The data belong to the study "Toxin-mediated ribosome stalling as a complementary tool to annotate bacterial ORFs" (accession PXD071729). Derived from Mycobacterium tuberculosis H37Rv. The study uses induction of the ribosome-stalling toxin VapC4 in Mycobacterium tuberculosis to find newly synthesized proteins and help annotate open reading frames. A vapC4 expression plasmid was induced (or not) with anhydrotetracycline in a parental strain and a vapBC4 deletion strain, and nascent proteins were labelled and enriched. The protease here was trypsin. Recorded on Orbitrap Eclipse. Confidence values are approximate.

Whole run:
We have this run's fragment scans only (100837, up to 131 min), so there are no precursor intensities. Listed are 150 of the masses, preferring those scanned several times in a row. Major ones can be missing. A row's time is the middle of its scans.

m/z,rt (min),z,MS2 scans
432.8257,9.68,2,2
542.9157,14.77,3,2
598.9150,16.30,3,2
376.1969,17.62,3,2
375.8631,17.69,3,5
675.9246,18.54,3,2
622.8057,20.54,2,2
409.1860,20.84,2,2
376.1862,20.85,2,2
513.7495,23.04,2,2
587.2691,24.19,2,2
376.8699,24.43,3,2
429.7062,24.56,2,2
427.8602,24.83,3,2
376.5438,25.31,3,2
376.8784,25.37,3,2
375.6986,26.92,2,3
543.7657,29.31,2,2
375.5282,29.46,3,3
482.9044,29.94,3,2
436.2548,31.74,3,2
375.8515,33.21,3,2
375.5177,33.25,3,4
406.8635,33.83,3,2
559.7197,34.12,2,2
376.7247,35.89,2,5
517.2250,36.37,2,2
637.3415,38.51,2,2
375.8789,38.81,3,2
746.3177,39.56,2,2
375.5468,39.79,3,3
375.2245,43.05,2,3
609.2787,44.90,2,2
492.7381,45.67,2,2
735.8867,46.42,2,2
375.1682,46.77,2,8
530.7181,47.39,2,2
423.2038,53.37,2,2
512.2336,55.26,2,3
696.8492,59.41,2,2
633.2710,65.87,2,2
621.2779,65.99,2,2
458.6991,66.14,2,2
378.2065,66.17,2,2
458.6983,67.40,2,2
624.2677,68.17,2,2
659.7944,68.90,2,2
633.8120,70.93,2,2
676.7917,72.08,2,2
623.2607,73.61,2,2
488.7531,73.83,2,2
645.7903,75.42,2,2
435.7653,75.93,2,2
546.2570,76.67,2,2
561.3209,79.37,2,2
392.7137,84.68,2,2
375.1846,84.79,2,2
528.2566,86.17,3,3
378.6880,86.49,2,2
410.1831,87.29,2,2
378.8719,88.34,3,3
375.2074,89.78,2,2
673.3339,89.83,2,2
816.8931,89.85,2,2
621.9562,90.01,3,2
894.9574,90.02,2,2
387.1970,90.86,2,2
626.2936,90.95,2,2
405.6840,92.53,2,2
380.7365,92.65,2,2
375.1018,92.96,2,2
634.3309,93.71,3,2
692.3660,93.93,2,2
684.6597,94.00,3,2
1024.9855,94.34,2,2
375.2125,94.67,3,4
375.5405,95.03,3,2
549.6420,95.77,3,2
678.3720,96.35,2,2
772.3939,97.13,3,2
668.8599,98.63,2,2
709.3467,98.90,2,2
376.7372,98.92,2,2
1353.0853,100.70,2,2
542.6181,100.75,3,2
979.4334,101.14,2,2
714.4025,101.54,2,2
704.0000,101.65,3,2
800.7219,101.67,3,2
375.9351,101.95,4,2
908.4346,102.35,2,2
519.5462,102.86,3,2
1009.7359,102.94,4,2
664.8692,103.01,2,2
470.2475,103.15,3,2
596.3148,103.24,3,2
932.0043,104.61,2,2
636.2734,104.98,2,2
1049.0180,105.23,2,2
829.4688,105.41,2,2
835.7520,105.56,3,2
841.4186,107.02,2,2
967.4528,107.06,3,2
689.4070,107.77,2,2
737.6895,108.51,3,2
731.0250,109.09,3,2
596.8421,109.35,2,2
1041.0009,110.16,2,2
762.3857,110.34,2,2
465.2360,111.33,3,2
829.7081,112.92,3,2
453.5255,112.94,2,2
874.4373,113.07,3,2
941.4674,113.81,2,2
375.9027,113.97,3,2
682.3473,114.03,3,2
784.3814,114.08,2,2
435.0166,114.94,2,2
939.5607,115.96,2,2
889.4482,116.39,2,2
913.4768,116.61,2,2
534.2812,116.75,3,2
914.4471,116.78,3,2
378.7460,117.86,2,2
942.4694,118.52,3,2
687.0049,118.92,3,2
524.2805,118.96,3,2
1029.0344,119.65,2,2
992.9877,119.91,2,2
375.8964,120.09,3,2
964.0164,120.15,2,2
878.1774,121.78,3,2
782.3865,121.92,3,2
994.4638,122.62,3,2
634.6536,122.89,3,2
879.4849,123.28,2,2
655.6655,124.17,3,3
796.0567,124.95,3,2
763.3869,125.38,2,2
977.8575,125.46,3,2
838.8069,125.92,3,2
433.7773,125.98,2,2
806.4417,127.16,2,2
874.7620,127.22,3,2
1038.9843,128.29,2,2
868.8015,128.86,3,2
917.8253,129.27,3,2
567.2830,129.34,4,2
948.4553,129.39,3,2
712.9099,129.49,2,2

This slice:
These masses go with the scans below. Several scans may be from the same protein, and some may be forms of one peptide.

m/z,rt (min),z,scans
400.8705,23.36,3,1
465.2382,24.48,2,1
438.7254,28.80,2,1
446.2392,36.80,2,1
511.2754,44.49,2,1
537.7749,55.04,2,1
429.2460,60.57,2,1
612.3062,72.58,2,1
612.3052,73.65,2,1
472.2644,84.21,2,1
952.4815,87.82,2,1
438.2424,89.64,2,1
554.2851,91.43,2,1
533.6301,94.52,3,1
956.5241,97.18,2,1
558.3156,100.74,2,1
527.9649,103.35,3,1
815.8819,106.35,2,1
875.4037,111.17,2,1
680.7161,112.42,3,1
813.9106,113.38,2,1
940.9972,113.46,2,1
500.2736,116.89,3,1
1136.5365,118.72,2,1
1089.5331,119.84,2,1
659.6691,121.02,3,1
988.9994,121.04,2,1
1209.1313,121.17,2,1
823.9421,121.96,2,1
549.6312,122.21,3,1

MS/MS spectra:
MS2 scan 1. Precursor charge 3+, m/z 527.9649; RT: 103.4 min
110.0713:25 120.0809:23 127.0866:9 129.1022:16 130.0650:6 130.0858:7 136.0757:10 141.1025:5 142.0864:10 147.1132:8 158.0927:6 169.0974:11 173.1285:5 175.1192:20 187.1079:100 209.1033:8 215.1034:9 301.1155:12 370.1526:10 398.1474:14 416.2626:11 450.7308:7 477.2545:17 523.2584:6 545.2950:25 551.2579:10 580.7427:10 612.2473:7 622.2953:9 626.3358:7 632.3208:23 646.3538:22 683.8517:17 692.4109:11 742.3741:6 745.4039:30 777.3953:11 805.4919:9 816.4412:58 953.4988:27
Peak annotations: {"y1-NH3": 158.0927, "y1": 175.1192, "y4": 416.2626, "y6": 646.3538, "b8": 692.4109, "y7": 777.3953, "b9": 805.4919}
What it could be: {"VAGKPAPALMTEAVAR": 0.90}
From: D-glycerol 3-phosphate phosphatase (Rv1692, O33194)
Likely interfering peptide: DVDGQLHALSPIC[Carbamidomethyl]R, 3+, precursor 527.60. Ions: b2 215.1034, y5 632.3208, y6 745.4039, y7 816.4412, y8 953.4988

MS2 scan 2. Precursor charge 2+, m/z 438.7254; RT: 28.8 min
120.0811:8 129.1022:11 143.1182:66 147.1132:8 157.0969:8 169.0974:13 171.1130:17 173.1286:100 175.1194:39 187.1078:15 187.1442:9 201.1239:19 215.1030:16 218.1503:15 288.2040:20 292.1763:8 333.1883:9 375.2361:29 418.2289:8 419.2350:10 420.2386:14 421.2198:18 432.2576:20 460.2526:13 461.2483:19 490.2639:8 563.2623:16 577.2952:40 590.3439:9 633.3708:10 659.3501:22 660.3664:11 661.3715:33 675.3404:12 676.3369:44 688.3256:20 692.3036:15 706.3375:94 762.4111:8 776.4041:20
Peak annotations: {"a2": 143.1182, "b2": 171.1130, "y1": 175.1194, "y2": 288.2040, "y3": 375.2361, "y4": 490.2639, "y5": 577.2952, "y6-H2O": 688.3256, "y6": 706.3375}
What it could be: {"AVESDSLR": 0.99}
From: Peptidase M20 domain-containing protein 2 (amiB1, L7N690)

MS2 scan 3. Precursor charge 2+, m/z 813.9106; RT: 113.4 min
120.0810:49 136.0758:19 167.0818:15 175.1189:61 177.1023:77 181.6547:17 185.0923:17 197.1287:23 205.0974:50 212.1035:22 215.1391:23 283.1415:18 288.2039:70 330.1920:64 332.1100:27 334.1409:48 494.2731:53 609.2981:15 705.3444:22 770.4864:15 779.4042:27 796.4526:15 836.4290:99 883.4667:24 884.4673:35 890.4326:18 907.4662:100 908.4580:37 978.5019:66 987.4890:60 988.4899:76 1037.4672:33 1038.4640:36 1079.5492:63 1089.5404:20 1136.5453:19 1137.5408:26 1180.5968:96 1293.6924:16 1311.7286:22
Peak annotations: {"immonium F": 120.0810, "y1": 175.1189, "a2": 177.1023, "internal IT-H2O": 197.1287, "b2": 205.0974, "internal IT": 215.1391, "b3": 334.1409, "y4": 494.2731, "y5": 609.2981, "y7": 779.4042, "y8": 836.4290, "y9-NH3": 890.4326, "y9": 907.4662, "y10": 978.5019, "y11": 1079.5492, "y12": 1180.5968, "y13": 1293.6924}
What it could be: {"GFEITTAAGGLDTAFR": 0.99}
From: Peptidase M20 domain-containing protein 2 (amiB1, L7N690)

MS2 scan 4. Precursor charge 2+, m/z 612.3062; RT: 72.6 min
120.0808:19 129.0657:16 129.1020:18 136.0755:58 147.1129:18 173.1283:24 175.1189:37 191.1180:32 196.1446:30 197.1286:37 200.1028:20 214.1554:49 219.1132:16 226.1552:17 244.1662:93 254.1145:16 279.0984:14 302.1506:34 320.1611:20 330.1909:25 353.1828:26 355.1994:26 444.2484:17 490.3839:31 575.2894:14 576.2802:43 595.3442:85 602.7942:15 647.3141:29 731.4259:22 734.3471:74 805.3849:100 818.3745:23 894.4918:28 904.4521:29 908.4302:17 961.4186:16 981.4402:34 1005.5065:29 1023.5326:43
Peak annotations: {"immonium F": 120.0808, "y1": 175.1189, "a2": 191.1180, "internal AGA": 200.1028, "b2": 219.1132, "b3-H2O": 302.1506, "b3": 320.1611, "y6": 576.2802, "y7": 647.3141, "y8": 734.3471, "y9": 805.3849, "y10": 904.4521, "y11": 1005.5065}
What it could be: {"AFTVASAGASADR": 0.99}
From: Peptidase M20 domain-containing protein 2 (amiB1, L7N690)
Likely interfering peptide: QIYDQMAEPK, 2+, precursor 611.79. Ions: y1 147.1129, y2 244.1662, y4 444.2484, y5 575.2894, y7 818.3745, y8 981.4402

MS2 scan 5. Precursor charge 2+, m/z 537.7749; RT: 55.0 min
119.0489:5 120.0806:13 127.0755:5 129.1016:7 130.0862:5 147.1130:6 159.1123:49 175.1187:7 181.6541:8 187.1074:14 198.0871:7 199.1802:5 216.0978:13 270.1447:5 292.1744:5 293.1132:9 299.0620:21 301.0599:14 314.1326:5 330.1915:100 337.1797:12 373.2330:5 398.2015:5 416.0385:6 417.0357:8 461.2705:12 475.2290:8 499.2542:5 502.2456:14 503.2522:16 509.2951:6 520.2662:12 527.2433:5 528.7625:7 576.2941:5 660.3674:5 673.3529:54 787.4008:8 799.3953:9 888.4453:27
Peak annotations: {"y1-H2O": 129.1016, "y1-NH3": 130.0862, "y1": 147.1130, "a2": 159.1123, "b2": 187.1074, "b3-H2O": 270.1447, "y7^2": 337.1797, "y5": 461.2705, "b5": 499.2542, "internal PDGSGI": 527.2433, "p-H2O^2": 528.7625, "y6": 576.2941, "y7": 673.3529, "y8": 787.4008, "y9": 888.4453}
What it could be: {"SVTNPDGSGIK": 0.99}
From: Conserved protein (Rv0760c, I6WZD7)

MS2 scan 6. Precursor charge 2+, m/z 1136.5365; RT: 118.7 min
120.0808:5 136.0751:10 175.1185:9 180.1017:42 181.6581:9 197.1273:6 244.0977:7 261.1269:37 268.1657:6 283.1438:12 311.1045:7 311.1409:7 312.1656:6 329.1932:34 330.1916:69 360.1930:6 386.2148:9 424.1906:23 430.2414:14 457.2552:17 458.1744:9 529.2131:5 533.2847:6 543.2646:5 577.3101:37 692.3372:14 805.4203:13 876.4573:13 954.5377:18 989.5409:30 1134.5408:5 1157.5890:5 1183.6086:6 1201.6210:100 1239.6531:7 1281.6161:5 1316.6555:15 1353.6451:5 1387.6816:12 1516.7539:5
Peak annotations: {"immonium F": 120.0808, "immonium Y": 136.0751, "y1": 175.1185, "b2-CH4SO": 197.1273, "b2": 261.1269, "internal YF-CO": 283.1438, "internal M[Oxidation]Y": 311.1045, "internal YF": 311.1409, "y3-NH3": 312.1656, "y3": 329.1932, "b3-CH4SO": 360.1930, "b3": 424.1906, "y4": 430.2414, "internal M[Oxidation]YF": 458.1744, "internal M[Oxidation]YFA": 529.2131, "y5": 577.3101, "y6": 692.3372, "y7": 805.4203, "y8": 876.4573, "y9": 989.5409, "y11-H2O": 1183.6086, "y11": 1201.6210, "y12": 1316.6555, "y13": 1387.6816}
What it could be: {"LM[Oxidation]YFANEADPDLALDFTPGR": 0.99}
From: DNA ADP-ribosyl glycohydrolase (darG, O53605)

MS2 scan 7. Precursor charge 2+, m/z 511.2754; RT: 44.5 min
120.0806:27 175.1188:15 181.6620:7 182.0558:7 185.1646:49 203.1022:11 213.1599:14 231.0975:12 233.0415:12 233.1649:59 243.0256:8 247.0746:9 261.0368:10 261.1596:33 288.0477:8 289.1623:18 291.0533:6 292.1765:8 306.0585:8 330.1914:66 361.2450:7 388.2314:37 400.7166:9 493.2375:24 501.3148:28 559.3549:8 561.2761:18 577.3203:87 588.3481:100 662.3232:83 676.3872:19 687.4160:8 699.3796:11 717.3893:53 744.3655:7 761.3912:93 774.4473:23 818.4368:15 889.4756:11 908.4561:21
Peak annotations: {"immonium F": 120.0806, "y1": 175.1188, "a2": 233.1649, "b2": 261.1596, "y5": 561.2761, "y6": 662.3232, "y7-NH3": 744.3655, "y7": 761.3912, "y8": 908.4561}
What it could be: {"LFVTNNASR": 0.99}
From: D-glycerol 3-phosphate phosphatase (Rv1692, O33194)
Likely interfering peptide: MDSGATIAVR, 2+, precursor 510.76. Ions: b2 247.0746, y5 559.3549, y7 687.4160, y8 774.4473, y9 889.4756

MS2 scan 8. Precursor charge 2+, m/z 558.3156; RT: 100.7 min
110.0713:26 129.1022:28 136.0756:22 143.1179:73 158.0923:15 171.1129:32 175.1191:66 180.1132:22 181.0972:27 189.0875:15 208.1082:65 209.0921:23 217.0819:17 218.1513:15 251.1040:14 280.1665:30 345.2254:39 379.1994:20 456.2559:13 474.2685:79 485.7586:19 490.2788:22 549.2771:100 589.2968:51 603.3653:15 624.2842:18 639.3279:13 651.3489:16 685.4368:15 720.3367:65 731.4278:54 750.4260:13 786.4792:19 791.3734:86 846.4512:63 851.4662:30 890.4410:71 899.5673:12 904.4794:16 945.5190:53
Peak annotations: {"a2": 143.1179, "y1-NH3": 158.0923, "b2": 171.1129, "y1": 175.1191, "y4": 490.2788, "y5": 603.3653, "y7": 731.4278, "y8": 846.4512, "y9": 945.5190}
What it could be: {"AVVDGAIMLAR": 0.99}
From: Peptidase M20 domain-containing protein 2 (amiB1, L7N690)

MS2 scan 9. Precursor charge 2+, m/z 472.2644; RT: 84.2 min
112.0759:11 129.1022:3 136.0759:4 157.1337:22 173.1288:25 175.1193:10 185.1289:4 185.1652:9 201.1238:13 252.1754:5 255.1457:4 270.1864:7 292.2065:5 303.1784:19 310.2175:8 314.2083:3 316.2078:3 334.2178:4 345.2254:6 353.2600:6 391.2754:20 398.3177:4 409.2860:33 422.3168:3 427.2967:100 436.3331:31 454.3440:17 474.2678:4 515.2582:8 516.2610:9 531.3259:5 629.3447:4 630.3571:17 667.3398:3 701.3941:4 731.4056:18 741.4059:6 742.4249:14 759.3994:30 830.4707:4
Peak annotations: {"a2": 157.1337, "y1": 175.1193, "b2": 185.1289, "y3": 345.2254, "y4": 474.2678, "y6": 630.3571, "y7": 759.3994}
What it could be: {"AIEGVEGLR": 0.99}
From: DNA ADP-ribosyl glycohydrolase (darG, O53605)

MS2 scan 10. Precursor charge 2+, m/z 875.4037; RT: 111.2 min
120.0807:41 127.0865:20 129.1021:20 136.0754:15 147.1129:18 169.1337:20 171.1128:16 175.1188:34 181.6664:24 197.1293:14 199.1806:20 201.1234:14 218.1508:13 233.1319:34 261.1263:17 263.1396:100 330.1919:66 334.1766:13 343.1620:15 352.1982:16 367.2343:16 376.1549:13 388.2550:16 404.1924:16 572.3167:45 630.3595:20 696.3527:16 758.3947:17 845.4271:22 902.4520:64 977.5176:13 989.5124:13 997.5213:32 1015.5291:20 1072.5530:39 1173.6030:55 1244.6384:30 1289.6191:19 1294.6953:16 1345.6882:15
Peak annotations: {"a2": 127.0865, "y1": 175.1188, "y4": 404.1924, "y6": 630.3595, "y9": 989.5124, "y12": 1289.6191}
What it could be: {"GPM[Oxidation]GTGQDMLDLLGGDR at M+1": 0.80}
From: Adenylosuccinate lyase (purB, I6XWA1), if the peptide is right

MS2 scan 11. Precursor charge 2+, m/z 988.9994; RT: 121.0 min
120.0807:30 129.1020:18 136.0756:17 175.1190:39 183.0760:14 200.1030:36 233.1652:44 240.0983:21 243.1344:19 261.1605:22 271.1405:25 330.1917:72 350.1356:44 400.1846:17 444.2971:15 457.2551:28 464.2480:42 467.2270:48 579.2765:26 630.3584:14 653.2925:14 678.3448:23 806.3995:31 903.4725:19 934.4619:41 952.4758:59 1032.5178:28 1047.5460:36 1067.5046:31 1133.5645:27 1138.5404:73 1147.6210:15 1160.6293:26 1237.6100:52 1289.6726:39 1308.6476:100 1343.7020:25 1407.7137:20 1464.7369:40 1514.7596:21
Peak annotations: {"immonium Y": 136.0756, "y1": 175.1190, "b2-NH3": 183.0760, "b2": 200.1030, "internal EL": 243.1344, "b3": 271.1405, "internal ADY": 350.1356, "b4": 400.1846, "y3": 467.2270, "y5": 653.2925, "y8-H2O": 934.4619, "y8": 952.4758, "y9": 1067.5046, "y10": 1138.5404, "y11": 1237.6100, "y12": 1308.6476, "y13": 1407.7137, "y14": 1464.7369}
What it could be: {"AQAELGVAVADSVLADYER": 0.99}
From: Adenylosuccinate lyase (purB, I6XWA1)

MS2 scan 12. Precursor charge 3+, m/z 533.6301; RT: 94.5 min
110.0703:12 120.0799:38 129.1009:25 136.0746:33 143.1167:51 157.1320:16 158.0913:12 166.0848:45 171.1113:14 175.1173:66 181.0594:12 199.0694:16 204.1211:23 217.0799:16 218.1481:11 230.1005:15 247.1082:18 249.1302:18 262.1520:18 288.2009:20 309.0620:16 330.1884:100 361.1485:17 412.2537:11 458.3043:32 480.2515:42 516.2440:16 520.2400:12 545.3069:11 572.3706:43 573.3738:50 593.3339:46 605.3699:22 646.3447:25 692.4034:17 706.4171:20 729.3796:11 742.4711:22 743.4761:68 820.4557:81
Peak annotations: {"a2": 143.1167, "y1-NH3": 158.0913, "b2": 171.1113, "y1": 175.1173, "y9-H2O^2": 480.2515, "y6": 646.3447, "b8": 692.4034, "y7-CH4SO": 729.3796}
What it could be: {"VAGKPAPALM[Oxidation]TEAVAR at M+1": 0.80}
From: D-glycerol 3-phosphate phosphatase (Rv1692, O33194), if the peptide is right

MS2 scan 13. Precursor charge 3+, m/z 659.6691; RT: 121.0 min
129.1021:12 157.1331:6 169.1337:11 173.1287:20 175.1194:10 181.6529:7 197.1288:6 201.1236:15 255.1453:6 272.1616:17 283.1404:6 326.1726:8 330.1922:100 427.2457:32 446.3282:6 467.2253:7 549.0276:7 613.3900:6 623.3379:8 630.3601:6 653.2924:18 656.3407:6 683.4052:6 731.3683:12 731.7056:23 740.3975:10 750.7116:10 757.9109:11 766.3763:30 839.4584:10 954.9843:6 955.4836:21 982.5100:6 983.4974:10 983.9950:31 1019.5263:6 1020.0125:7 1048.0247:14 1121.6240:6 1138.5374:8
The same neutral mass as scan 11, in a different charge state and at about the same time. Recurring here: that scan's y1, y3, y5 and y10.
Peak annotations: {"y1": 175.1194, "y3": 467.2253, "y5": 653.2924, "b8": 740.3975, "y6": 766.3763, "b9": 839.4584, "y10": 1138.5374}
What it could be: {"AQAELGVAVADSVLADYER": 0.90}
From: Adenylosuccinate lyase (purB, I6XWA1)

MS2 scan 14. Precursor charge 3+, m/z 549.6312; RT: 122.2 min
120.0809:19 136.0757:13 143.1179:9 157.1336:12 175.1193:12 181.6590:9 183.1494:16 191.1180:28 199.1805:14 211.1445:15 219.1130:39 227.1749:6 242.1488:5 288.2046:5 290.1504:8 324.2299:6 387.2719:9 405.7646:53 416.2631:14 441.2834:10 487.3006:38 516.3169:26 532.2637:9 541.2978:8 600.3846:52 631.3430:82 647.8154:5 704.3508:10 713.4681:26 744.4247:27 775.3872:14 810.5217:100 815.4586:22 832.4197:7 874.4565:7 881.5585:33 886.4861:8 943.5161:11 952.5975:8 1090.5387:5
Peak annotations: {"immonium Y": 136.0757, "y1": 175.1193, "a2": 199.1805, "b2": 227.1749, "y2": 288.2046, "y3": 387.2719, "y4": 516.3169, "b5": 541.2978, "y5": 631.3430, "b6": 704.3508, "y6": 744.4247, "y7": 815.4586, "b8": 832.4197, "y8": 886.4861, "y9": 943.5161}
What it could be: {"LLAENYGAAIDEVLR": 0.99}
From: Large ribosomal subunit protein uL1 (rplA, P9WHC7)
Likely interfering peptide: FAAPLIAAGLR, 2+, precursor 550.34. Ions: b2 219.1130, b3 290.1504, y4 416.2631, y5 487.3006, y6 600.3846, y7 713.4681, y8 810.5217, y9 881.5585, y10 952.5975

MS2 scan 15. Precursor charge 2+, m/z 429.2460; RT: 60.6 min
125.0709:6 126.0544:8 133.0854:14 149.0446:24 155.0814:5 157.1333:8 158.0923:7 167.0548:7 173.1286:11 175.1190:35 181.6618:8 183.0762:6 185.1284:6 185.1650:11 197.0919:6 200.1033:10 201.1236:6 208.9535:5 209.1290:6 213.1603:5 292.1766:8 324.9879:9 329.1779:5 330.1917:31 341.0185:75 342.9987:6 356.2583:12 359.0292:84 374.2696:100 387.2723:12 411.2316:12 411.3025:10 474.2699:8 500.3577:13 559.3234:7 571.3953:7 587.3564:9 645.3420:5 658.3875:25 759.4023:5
Peak annotations: {"y1-NH3": 158.0923, "y1": 175.1190, "b2-NH3": 183.0762, "b2": 200.1033, "y4": 474.2699, "y5": 587.3564, "y6": 658.3875}
What it could be: {"AQALVAER": 0.98}
From: Peptidase M20 domain-containing protein 2 (amiB1, L7N690)

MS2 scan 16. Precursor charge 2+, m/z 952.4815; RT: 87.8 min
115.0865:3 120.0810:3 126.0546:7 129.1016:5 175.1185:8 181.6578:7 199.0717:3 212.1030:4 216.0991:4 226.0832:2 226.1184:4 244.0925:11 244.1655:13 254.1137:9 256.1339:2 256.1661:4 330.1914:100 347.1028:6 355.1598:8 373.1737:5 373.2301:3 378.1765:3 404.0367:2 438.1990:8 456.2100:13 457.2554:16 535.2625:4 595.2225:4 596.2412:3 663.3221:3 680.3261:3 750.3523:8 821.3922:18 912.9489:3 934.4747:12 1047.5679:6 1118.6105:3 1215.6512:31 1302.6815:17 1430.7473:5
Peak annotations: {"y1": 175.1185, "internal QS": 216.0991, "b2-H2O": 254.1137, "b3-H2O": 355.1598, "b3": 373.1737, "b4-H2O": 456.2100, "y4": 535.2625, "y5": 663.3221, "y6": 750.3523, "y7": 821.3922, "y8": 934.4747, "y9": 1047.5679, "y10": 1118.6105, "y11": 1215.6512, "y12": 1302.6815, "y13": 1430.7473}
What it could be: {"[Acetyl]-TQTTQSPALIASQSSWR": 0.99}
From: Conserved protein (Rv0760c, I6WZD7)

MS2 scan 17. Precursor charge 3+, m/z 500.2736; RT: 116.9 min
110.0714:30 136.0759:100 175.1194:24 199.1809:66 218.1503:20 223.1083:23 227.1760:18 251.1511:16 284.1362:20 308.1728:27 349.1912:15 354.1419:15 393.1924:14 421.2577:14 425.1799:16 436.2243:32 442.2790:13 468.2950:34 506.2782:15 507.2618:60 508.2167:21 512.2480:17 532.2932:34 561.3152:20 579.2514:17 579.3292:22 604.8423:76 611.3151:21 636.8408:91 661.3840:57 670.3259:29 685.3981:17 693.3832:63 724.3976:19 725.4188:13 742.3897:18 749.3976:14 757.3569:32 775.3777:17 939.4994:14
Peak annotations: {"immonium H": 110.0714, "y1": 175.1194, "a2": 199.1809, "b2": 227.1760, "y3": 393.1924, "y4-CH4SO": 442.2790, "y4": 506.2782, "y7-CH4SO": 685.3981, "y7": 749.3976}
What it could be: {"LISEHAVATALAM[Oxidation]R": 0.90}
From: Adenylosuccinate lyase (purB, I6XWA1)
Likely interfering peptide: GIHISAYSYASMAK, 3+, precursor 500.25. Ions: y2 218.1503, b3 308.1728, y3 349.1912, b4 421.2577, y4 436.2243, y5 507.2618, b6 579.3292, y6 670.3259, b7 742.3897, y7 757.3569

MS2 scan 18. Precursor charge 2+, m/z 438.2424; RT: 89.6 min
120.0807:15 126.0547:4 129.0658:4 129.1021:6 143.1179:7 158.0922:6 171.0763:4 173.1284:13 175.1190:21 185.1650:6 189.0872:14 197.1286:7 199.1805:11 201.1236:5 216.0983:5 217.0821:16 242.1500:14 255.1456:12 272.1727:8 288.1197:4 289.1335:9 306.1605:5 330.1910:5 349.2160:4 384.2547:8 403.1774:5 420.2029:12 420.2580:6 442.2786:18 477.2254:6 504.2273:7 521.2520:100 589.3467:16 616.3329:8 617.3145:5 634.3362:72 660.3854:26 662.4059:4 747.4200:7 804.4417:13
Peak annotations: {"b2": 129.0658, "y1-NH3": 158.0922, "y1": 175.1190, "internal TN": 216.0983, "b3": 242.1500, "y2-NH3": 289.1335, "y2": 306.1605, "y3-NH3": 403.1774, "y3": 420.2029, "y4-NH3": 504.2273, "y4": 521.2520, "y5-NH3": 617.3145, "y5": 634.3362, "y6": 747.4200, "y7": 804.4417}
What it could be: {"AGLITNMR": 0.99}
From: Conserved protein (Rv0760c, I6WZD7)

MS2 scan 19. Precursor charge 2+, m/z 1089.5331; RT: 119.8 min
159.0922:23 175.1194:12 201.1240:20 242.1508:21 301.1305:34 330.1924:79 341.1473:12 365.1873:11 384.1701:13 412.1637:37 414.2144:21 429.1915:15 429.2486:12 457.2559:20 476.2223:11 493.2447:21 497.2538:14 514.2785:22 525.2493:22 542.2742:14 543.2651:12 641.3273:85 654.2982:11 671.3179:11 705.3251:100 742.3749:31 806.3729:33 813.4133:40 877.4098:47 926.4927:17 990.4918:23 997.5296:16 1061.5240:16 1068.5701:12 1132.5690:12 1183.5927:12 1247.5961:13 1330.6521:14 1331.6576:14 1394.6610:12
Peak annotations: {"immonium W": 159.0922, "y2-NH3": 201.1240, "b2": 242.1508, "internal GGW": 301.1305, "internal PDQ": 341.1473, "y3": 365.1873, "internal GGWL": 414.2144, "internal QGGW": 429.1915, "y4-CH4SO": 429.2486, "y4-NH3": 476.2223, "y4": 493.2447, "a5": 514.2785, "b5-NH3": 525.2493, "b5": 542.2742, "y6-CH4SO": 641.3273, "y6": 705.3251, "y7-CH4SO": 742.3749, "y7": 806.3729, "y8-CH4SO": 813.4133, "y8": 877.4098, "y9-CH4SO": 926.4927, "y9": 990.4918, "y10-CH4SO": 997.5296, "y10": 1061.5240, "y11-CH4SO": 1068.5701, "y11": 1132.5690, "y12-CH4SO": 1183.5927, "y12": 1247.5961, "y13": 1394.6610}
What it could be: {"IQGGWLEFDAAIATPDQM[Oxidation]AK": 0.98}
From: Large ribosomal subunit protein uL1 (rplA, P9WHC7)

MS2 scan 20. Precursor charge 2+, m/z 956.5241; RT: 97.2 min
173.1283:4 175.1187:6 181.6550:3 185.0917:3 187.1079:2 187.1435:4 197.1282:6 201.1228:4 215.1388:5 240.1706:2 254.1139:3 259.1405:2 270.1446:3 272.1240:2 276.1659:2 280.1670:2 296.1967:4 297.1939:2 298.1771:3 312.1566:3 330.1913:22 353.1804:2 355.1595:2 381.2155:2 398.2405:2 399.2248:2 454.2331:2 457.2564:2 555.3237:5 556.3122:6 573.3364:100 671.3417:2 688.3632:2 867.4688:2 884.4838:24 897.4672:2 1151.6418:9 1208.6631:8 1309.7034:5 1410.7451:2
Peak annotations: {"internal TV-CO": 173.1283, "y1": 175.1187, "internal PS": 185.0917, "internal VS": 187.1079, "a2": 187.1435, "b2-H2O": 197.1282, "internal TV": 201.1228, "b2": 215.1388, "y2-NH3": 259.1405, "y2": 276.1659, "internal PSI-H2O": 280.1670, "b3-H2O": 296.1967, "internal PSI": 298.1771, "internal PVD": 312.1566, "internal PSIT": 399.2248, "y5-H2O": 555.3237, "y5-NH3": 556.3122, "y5": 573.3364, "y6-NH3": 671.3417, "y6": 688.3632, "y8": 884.4838, "b10-H2O": 897.4672, "y11": 1151.6418, "y12": 1208.6631, "y13": 1309.7034, "y14": 1410.7451}
What it could be: {"ITVSTTTGPGIPVDPSITR": 0.99}
From: Large ribosomal subunit protein uL1 (rplA, P9WHC7)

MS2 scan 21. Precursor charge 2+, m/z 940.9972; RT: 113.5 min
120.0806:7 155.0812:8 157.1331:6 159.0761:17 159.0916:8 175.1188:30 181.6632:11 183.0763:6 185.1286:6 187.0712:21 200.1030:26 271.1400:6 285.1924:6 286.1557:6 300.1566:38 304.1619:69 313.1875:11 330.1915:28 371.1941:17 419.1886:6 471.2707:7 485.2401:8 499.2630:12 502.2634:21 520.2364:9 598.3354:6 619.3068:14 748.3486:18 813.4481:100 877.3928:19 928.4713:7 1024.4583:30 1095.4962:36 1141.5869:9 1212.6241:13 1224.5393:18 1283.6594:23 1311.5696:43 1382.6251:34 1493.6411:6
Peak annotations: {"internal AL-CO": 157.1331, "immonium W": 159.0916, "y1": 175.1188, "internal AL": 185.1286, "b3": 200.1030, "a4": 285.1924, "internal WV": 286.1557, "y2": 304.1619, "b4": 313.1875, "a5": 471.2707, "y4-NH3": 485.2401, "b5": 499.2630, "y4": 502.2634, "b6": 598.3354, "y7": 813.4481, "y8": 928.4713, "y10": 1141.5869, "y11": 1212.6241, "y12": 1283.6594}
What it could be: {"AGALWVAANVDPTLPTER": 0.99}
From: D-glycerol 3-phosphate phosphatase (Rv1692, O33194)
Likely interfering peptide: DALAQASEAFEEVTDER, 2+, precursor 940.93. Ions: b2 187.0712, b3 300.1566, b4 371.1941, y3 419.1886, y4 520.2364, y5 619.3068, y6 748.3486, y7 877.3928, y8 1024.4583, y9 1095.4962, y10 1224.5393, y11 1311.5696

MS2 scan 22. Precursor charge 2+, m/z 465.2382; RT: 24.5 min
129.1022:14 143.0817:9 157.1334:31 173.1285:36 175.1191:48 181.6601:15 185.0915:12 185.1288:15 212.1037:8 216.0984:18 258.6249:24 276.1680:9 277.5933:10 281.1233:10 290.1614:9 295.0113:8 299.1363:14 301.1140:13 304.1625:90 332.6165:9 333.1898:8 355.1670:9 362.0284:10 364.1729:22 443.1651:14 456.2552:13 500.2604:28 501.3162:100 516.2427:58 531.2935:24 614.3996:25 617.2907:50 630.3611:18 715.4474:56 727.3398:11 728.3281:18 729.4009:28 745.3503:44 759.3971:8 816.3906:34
Peak annotations: {"a2": 157.1334, "y1": 175.1191, "b2": 185.1288, "y4^2": 258.6249, "y2": 304.1625, "y6-H2O^2": 364.1729, "y4": 516.2427, "y5": 617.2907, "y6-H2O": 727.3398, "y6-NH3": 728.3281, "y6": 745.3503, "y7": 816.3906}
What it could be: {"LAQTPDER": 0.99}
From: Peptidase M20 domain-containing protein 2 (amiB1, L7N690)

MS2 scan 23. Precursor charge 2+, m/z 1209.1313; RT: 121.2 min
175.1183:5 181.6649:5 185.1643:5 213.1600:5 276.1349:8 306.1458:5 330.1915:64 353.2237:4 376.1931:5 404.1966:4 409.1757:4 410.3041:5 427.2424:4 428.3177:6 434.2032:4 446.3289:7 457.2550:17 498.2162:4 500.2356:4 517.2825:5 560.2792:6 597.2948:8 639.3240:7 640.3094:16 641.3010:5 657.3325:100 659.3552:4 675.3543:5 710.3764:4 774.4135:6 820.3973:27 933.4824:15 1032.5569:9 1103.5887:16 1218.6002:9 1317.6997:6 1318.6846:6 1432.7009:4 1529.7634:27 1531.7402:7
Peak annotations: {"y1": 175.1183, "a2": 185.1643, "b2": 213.1600, "internal FQ": 276.1349, "internal SAF": 306.1458, "b4-H2O": 353.2237, "y4": 376.1931, "internal FQQ": 404.1966, "internal SAFQ": 434.2032, "y6": 560.2792, "y7-H2O": 639.3240, "y7-NH3": 640.3094, "y7": 657.3325, "y13^2": 659.3552, "b7": 774.4135, "y8": 820.3973, "y9": 933.4824, "y10": 1032.5569, "y11": 1103.5887, "y12": 1218.6002, "y13": 1317.6997, "y14": 1432.7009, "y15": 1529.7634}
What it could be: {"LVSAFQQLPDVDAVIYPPSGGSR at M+1": 0.99}
From: DNA ADP-ribosyl glycohydrolase (darG, O53605)

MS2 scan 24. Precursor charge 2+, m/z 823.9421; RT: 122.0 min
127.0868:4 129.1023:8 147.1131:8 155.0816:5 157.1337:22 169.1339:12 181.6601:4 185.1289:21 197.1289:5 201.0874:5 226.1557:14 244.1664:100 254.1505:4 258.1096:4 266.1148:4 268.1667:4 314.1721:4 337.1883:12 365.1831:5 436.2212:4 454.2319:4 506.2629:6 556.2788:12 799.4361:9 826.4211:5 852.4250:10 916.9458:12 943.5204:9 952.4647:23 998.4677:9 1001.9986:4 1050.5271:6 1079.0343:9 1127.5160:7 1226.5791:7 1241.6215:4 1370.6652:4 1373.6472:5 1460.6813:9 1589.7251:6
Peak annotations: {"y9": 943.5204}
What it could be: {"LLAENYGAAIDEVLR": 0.60}
From: Large ribosomal subunit protein uL1 (rplA, P9WHC7), if the peptide is right
Likely interfering peptide: LAEGPVAESFVEGDRNPPVFDPK, 3+, precursor 824.08. Ions: y1 147.1131, b2 185.1289, y2 244.1664, b3 314.1721, y4 506.2629, y7 799.4361, y11 1241.6215, y12 1370.6652

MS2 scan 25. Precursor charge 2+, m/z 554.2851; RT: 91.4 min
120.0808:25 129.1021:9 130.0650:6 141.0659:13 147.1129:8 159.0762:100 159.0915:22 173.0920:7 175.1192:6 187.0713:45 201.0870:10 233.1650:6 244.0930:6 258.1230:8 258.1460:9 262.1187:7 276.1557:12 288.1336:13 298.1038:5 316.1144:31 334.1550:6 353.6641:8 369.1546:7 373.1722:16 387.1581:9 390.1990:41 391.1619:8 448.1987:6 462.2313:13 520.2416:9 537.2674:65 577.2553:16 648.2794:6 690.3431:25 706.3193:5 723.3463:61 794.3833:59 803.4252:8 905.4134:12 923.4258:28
Peak annotations: -
What it could be: no confident match

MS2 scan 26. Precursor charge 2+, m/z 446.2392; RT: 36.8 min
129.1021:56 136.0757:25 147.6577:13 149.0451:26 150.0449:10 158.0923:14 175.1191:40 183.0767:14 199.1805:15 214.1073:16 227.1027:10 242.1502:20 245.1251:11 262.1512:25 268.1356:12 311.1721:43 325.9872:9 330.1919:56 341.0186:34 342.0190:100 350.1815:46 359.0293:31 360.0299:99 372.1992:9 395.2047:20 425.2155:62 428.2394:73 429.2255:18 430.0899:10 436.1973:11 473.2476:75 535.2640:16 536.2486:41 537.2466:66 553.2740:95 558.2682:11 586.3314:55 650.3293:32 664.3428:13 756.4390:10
Compared with scan 18, this peptide measures about 15.99 Da heavier. Recurring here: that scan's b3 and y1. Shifted by that mass: that scan's y3 to 436.1973, y4 to 537.2466, y5 to 650.3293.
Peak annotations: {"y1-NH3": 158.0923, "y1": 175.1191, "b3": 242.1502, "y3-CH4SO": 372.1992, "y3": 436.1973, "y4-CH4SO": 473.2476, "y4": 537.2466, "y5-CH4SO": 586.3314, "y5": 650.3293, "y7-CH4SO": 756.4390}
What it could be: {"AGLITNM[Oxidation]R": 0.90}
From: Conserved protein (Rv0760c, I6WZD7)

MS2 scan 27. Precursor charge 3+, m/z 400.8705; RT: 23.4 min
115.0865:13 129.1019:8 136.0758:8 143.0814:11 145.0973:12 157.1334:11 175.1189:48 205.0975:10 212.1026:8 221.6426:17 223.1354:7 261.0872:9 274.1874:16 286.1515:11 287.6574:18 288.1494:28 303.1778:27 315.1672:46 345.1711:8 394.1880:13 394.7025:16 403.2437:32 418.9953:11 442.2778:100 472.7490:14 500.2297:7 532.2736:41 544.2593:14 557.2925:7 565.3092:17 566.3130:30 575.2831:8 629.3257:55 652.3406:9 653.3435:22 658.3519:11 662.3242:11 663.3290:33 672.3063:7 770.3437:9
Peak annotations: {"a2": 157.1334, "y1": 175.1189, "y4^2": 288.1494, "y6^2": 394.1880, "y8-NH3^2": 500.2297, "y9^2": 544.2593, "y5-H2O": 672.3063, "y6-NH3": 770.3437}
What it could be: {"LAQTPDERDR": 0.90}
From: Peptidase M20 domain-containing protein 2 (amiB1, L7N690)

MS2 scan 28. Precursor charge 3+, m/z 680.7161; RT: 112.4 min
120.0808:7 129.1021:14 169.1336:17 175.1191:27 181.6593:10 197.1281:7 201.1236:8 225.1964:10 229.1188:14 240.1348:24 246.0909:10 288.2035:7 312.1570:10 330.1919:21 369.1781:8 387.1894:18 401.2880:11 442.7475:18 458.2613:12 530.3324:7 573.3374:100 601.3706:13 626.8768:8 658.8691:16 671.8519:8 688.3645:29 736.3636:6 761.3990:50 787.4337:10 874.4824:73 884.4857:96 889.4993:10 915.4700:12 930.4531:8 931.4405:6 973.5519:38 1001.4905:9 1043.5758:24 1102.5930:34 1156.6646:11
Relative to scan 20, the neutral mass is about 128.09 Da heavier. The peaks in common include that scan's y1, y5, y6 and y8.
Peak annotations: {"internal PV-CO": 169.1336, "y1": 175.1191, "internal PV": 197.1281, "internal TV": 201.1236, "internal PVD": 312.1570, "y8^2": 442.7475, "y5": 573.3374, "y6": 688.3645, "y7": 787.4337, "b18-NH3^2": 874.4824, "y8": 884.4857, "b9": 889.4993, "b11": 1043.5758, "b12": 1156.6646}
What it could be: {"KITVSTTTGPGIPVDPSITR": 0.90}
From: Large ribosomal subunit protein uL1 (rplA, P9WHC7)

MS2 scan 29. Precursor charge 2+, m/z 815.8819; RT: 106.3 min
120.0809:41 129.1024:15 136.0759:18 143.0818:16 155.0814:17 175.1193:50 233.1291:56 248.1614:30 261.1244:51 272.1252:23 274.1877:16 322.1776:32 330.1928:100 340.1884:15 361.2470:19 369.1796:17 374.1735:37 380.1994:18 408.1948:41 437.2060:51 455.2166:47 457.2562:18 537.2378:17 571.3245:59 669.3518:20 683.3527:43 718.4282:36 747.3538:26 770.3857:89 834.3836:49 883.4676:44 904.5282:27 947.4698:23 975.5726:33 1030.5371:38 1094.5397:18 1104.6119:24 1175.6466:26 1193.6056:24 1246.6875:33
Peak annotations: {"immonium F": 120.0809, "immonium Y": 136.0759, "y1": 175.1193, "b3": 374.1735, "internal FPY": 408.1948, "y4-CH4SO": 457.2562, "b4": 537.2378, "y6-CH4SO": 683.3527, "y6": 747.3538, "y7-CH4SO": 770.3857, "y7": 834.3836, "y8-CH4SO": 883.4676, "y8": 947.4698, "y9-CH4SO": 1030.5371, "y9": 1094.5397, "y10-CH4SO": 1193.6056}
What it could be: {"[Acetyl]-SFPYFISPEQAM[Oxidation]R": 0.99}
From: Proteasome subunit alpha (prcA, P9WHU1)

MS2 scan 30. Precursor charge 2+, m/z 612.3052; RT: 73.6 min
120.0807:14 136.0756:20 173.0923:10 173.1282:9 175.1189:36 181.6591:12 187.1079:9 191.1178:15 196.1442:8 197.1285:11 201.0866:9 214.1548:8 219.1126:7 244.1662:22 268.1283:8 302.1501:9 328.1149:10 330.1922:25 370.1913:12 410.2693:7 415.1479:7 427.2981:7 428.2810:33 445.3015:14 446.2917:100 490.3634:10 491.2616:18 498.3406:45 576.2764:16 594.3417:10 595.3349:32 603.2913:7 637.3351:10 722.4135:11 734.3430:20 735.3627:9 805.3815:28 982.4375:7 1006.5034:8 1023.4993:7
Same precursor as scan 4. Recurring here: scan 4's b2, y1, y6, y8 and y9.
Peak annotations: {"immonium F": 120.0807, "y1": 175.1189, "a2": 191.1178, "b2": 219.1126, "b3-H2O": 302.1501, "y6": 576.2764, "y8": 734.3430, "y9": 805.3815}
What it could be: {"AFTVASAGASADR": 0.90}
From: Peptidase M20 domain-containing protein 2 (amiB1, L7N690)

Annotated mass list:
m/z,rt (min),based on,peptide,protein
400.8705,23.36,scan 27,LAQTPDERDR,amiB1
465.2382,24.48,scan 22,LAQTPDER,amiB1
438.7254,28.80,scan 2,AVESDSLR,amiB1
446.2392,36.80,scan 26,AGLITNM[Oxidation]R,Conserved protein (I6WZD7)
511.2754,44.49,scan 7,LFVTNNASR,Rv1692
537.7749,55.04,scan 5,SVTNPDGSGIK,Conserved protein (I6WZD7)
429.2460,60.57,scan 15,AQALVAER,amiB1
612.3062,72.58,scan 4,AFTVASAGASADR,amiB1
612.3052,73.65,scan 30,AFTVASAGASADR,amiB1
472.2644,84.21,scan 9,AIEGVEGLR,darG
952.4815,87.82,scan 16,[Acetyl]-TQTTQSPALIASQSSWR,Conserved protein (I6WZD7)
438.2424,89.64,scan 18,AGLITNMR,Conserved protein (I6WZD7)
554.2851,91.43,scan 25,unknown,-
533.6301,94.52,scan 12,VAGKPAPALM[Oxidation]TEAVAR at M+1 (uncertain),"Rv1692, if the peptide is right"
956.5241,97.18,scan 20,ITVSTTTGPGIPVDPSITR,rplA
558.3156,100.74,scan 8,AVVDGAIMLAR,amiB1
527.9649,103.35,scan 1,VAGKPAPALMTEAVAR,Rv1692
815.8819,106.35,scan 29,[Acetyl]-SFPYFISPEQAM[Oxidation]R,prcA
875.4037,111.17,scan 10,GPM[Oxidation]GTGQDMLDLLGGDR at M+1 (uncertain),"purB, if the peptide is right"
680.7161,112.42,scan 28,KITVSTTTGPGIPVDPSITR,rplA
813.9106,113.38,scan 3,GFEITTAAGGLDTAFR,amiB1
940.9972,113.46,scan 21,AGALWVAANVDPTLPTER,Rv1692
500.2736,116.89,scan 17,LISEHAVATALAM[Oxidation]R,purB
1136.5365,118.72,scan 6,LM[Oxidation]YFANEADPDLALDFTPGR,darG
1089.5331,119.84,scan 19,IQGGWLEFDAAIATPDQM[Oxidation]AK,rplA
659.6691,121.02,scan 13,AQAELGVAVADSVLADYER,purB
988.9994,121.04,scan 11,AQAELGVAVADSVLADYER,purB
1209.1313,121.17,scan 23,LVSAFQQLPDVDAVIYPPSGGSR at M+1,darG
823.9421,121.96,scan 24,LLAENYGAAIDEVLR (uncertain),"rplA, if the peptide is right"
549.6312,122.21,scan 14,LLAENYGAAIDEVLR,rplA

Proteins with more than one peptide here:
- Scans 1, 7 and 21: 3 peptides of D-glycerol 3-phosphate phosphatase (Rv1692, O33194). These scans cover residues 41-49, 143-160 and 183-198 of its 353 residues. Scan 12 may belong here too.
- Scans 2, 3, 4, 8, 15, 22, 27 and 30: 7 peptides of Peptidase M20 domain-containing protein 2 (amiB1, L7N690). These scans cover residues 45-68, 242-249, 346-369 and 374-383 of its 394 residues.
- Scans 5, 16, 18 and 26: 3 peptides of Conserved protein (Rv0760c, I6WZD7). These scans cover residues 2-18, 45-55 and 118-125 of its 139 residues.
- Scans 6, 9 and 23: 3 peptides of DNA ADP-ribosyl glycohydrolase (darG, O53605). These scans cover residues 132-163 and 202-221 of its 352 residues.
- Scans 11, 13 and 17: 2 peptides of Adenylosuccinate lyase (purB, I6XWA1). These scans cover residues 39-57 and 390-403 of its 472 residues. Scan 10 may belong here too.
- Scans 14, 19, 20 and 28: 4 peptides of Large ribosomal subunit protein uL1 (rplA, P9WHC7). These scans cover residues 104-123, 184-198 and 211-230 of its 235 residues. Scan 24 may belong here too.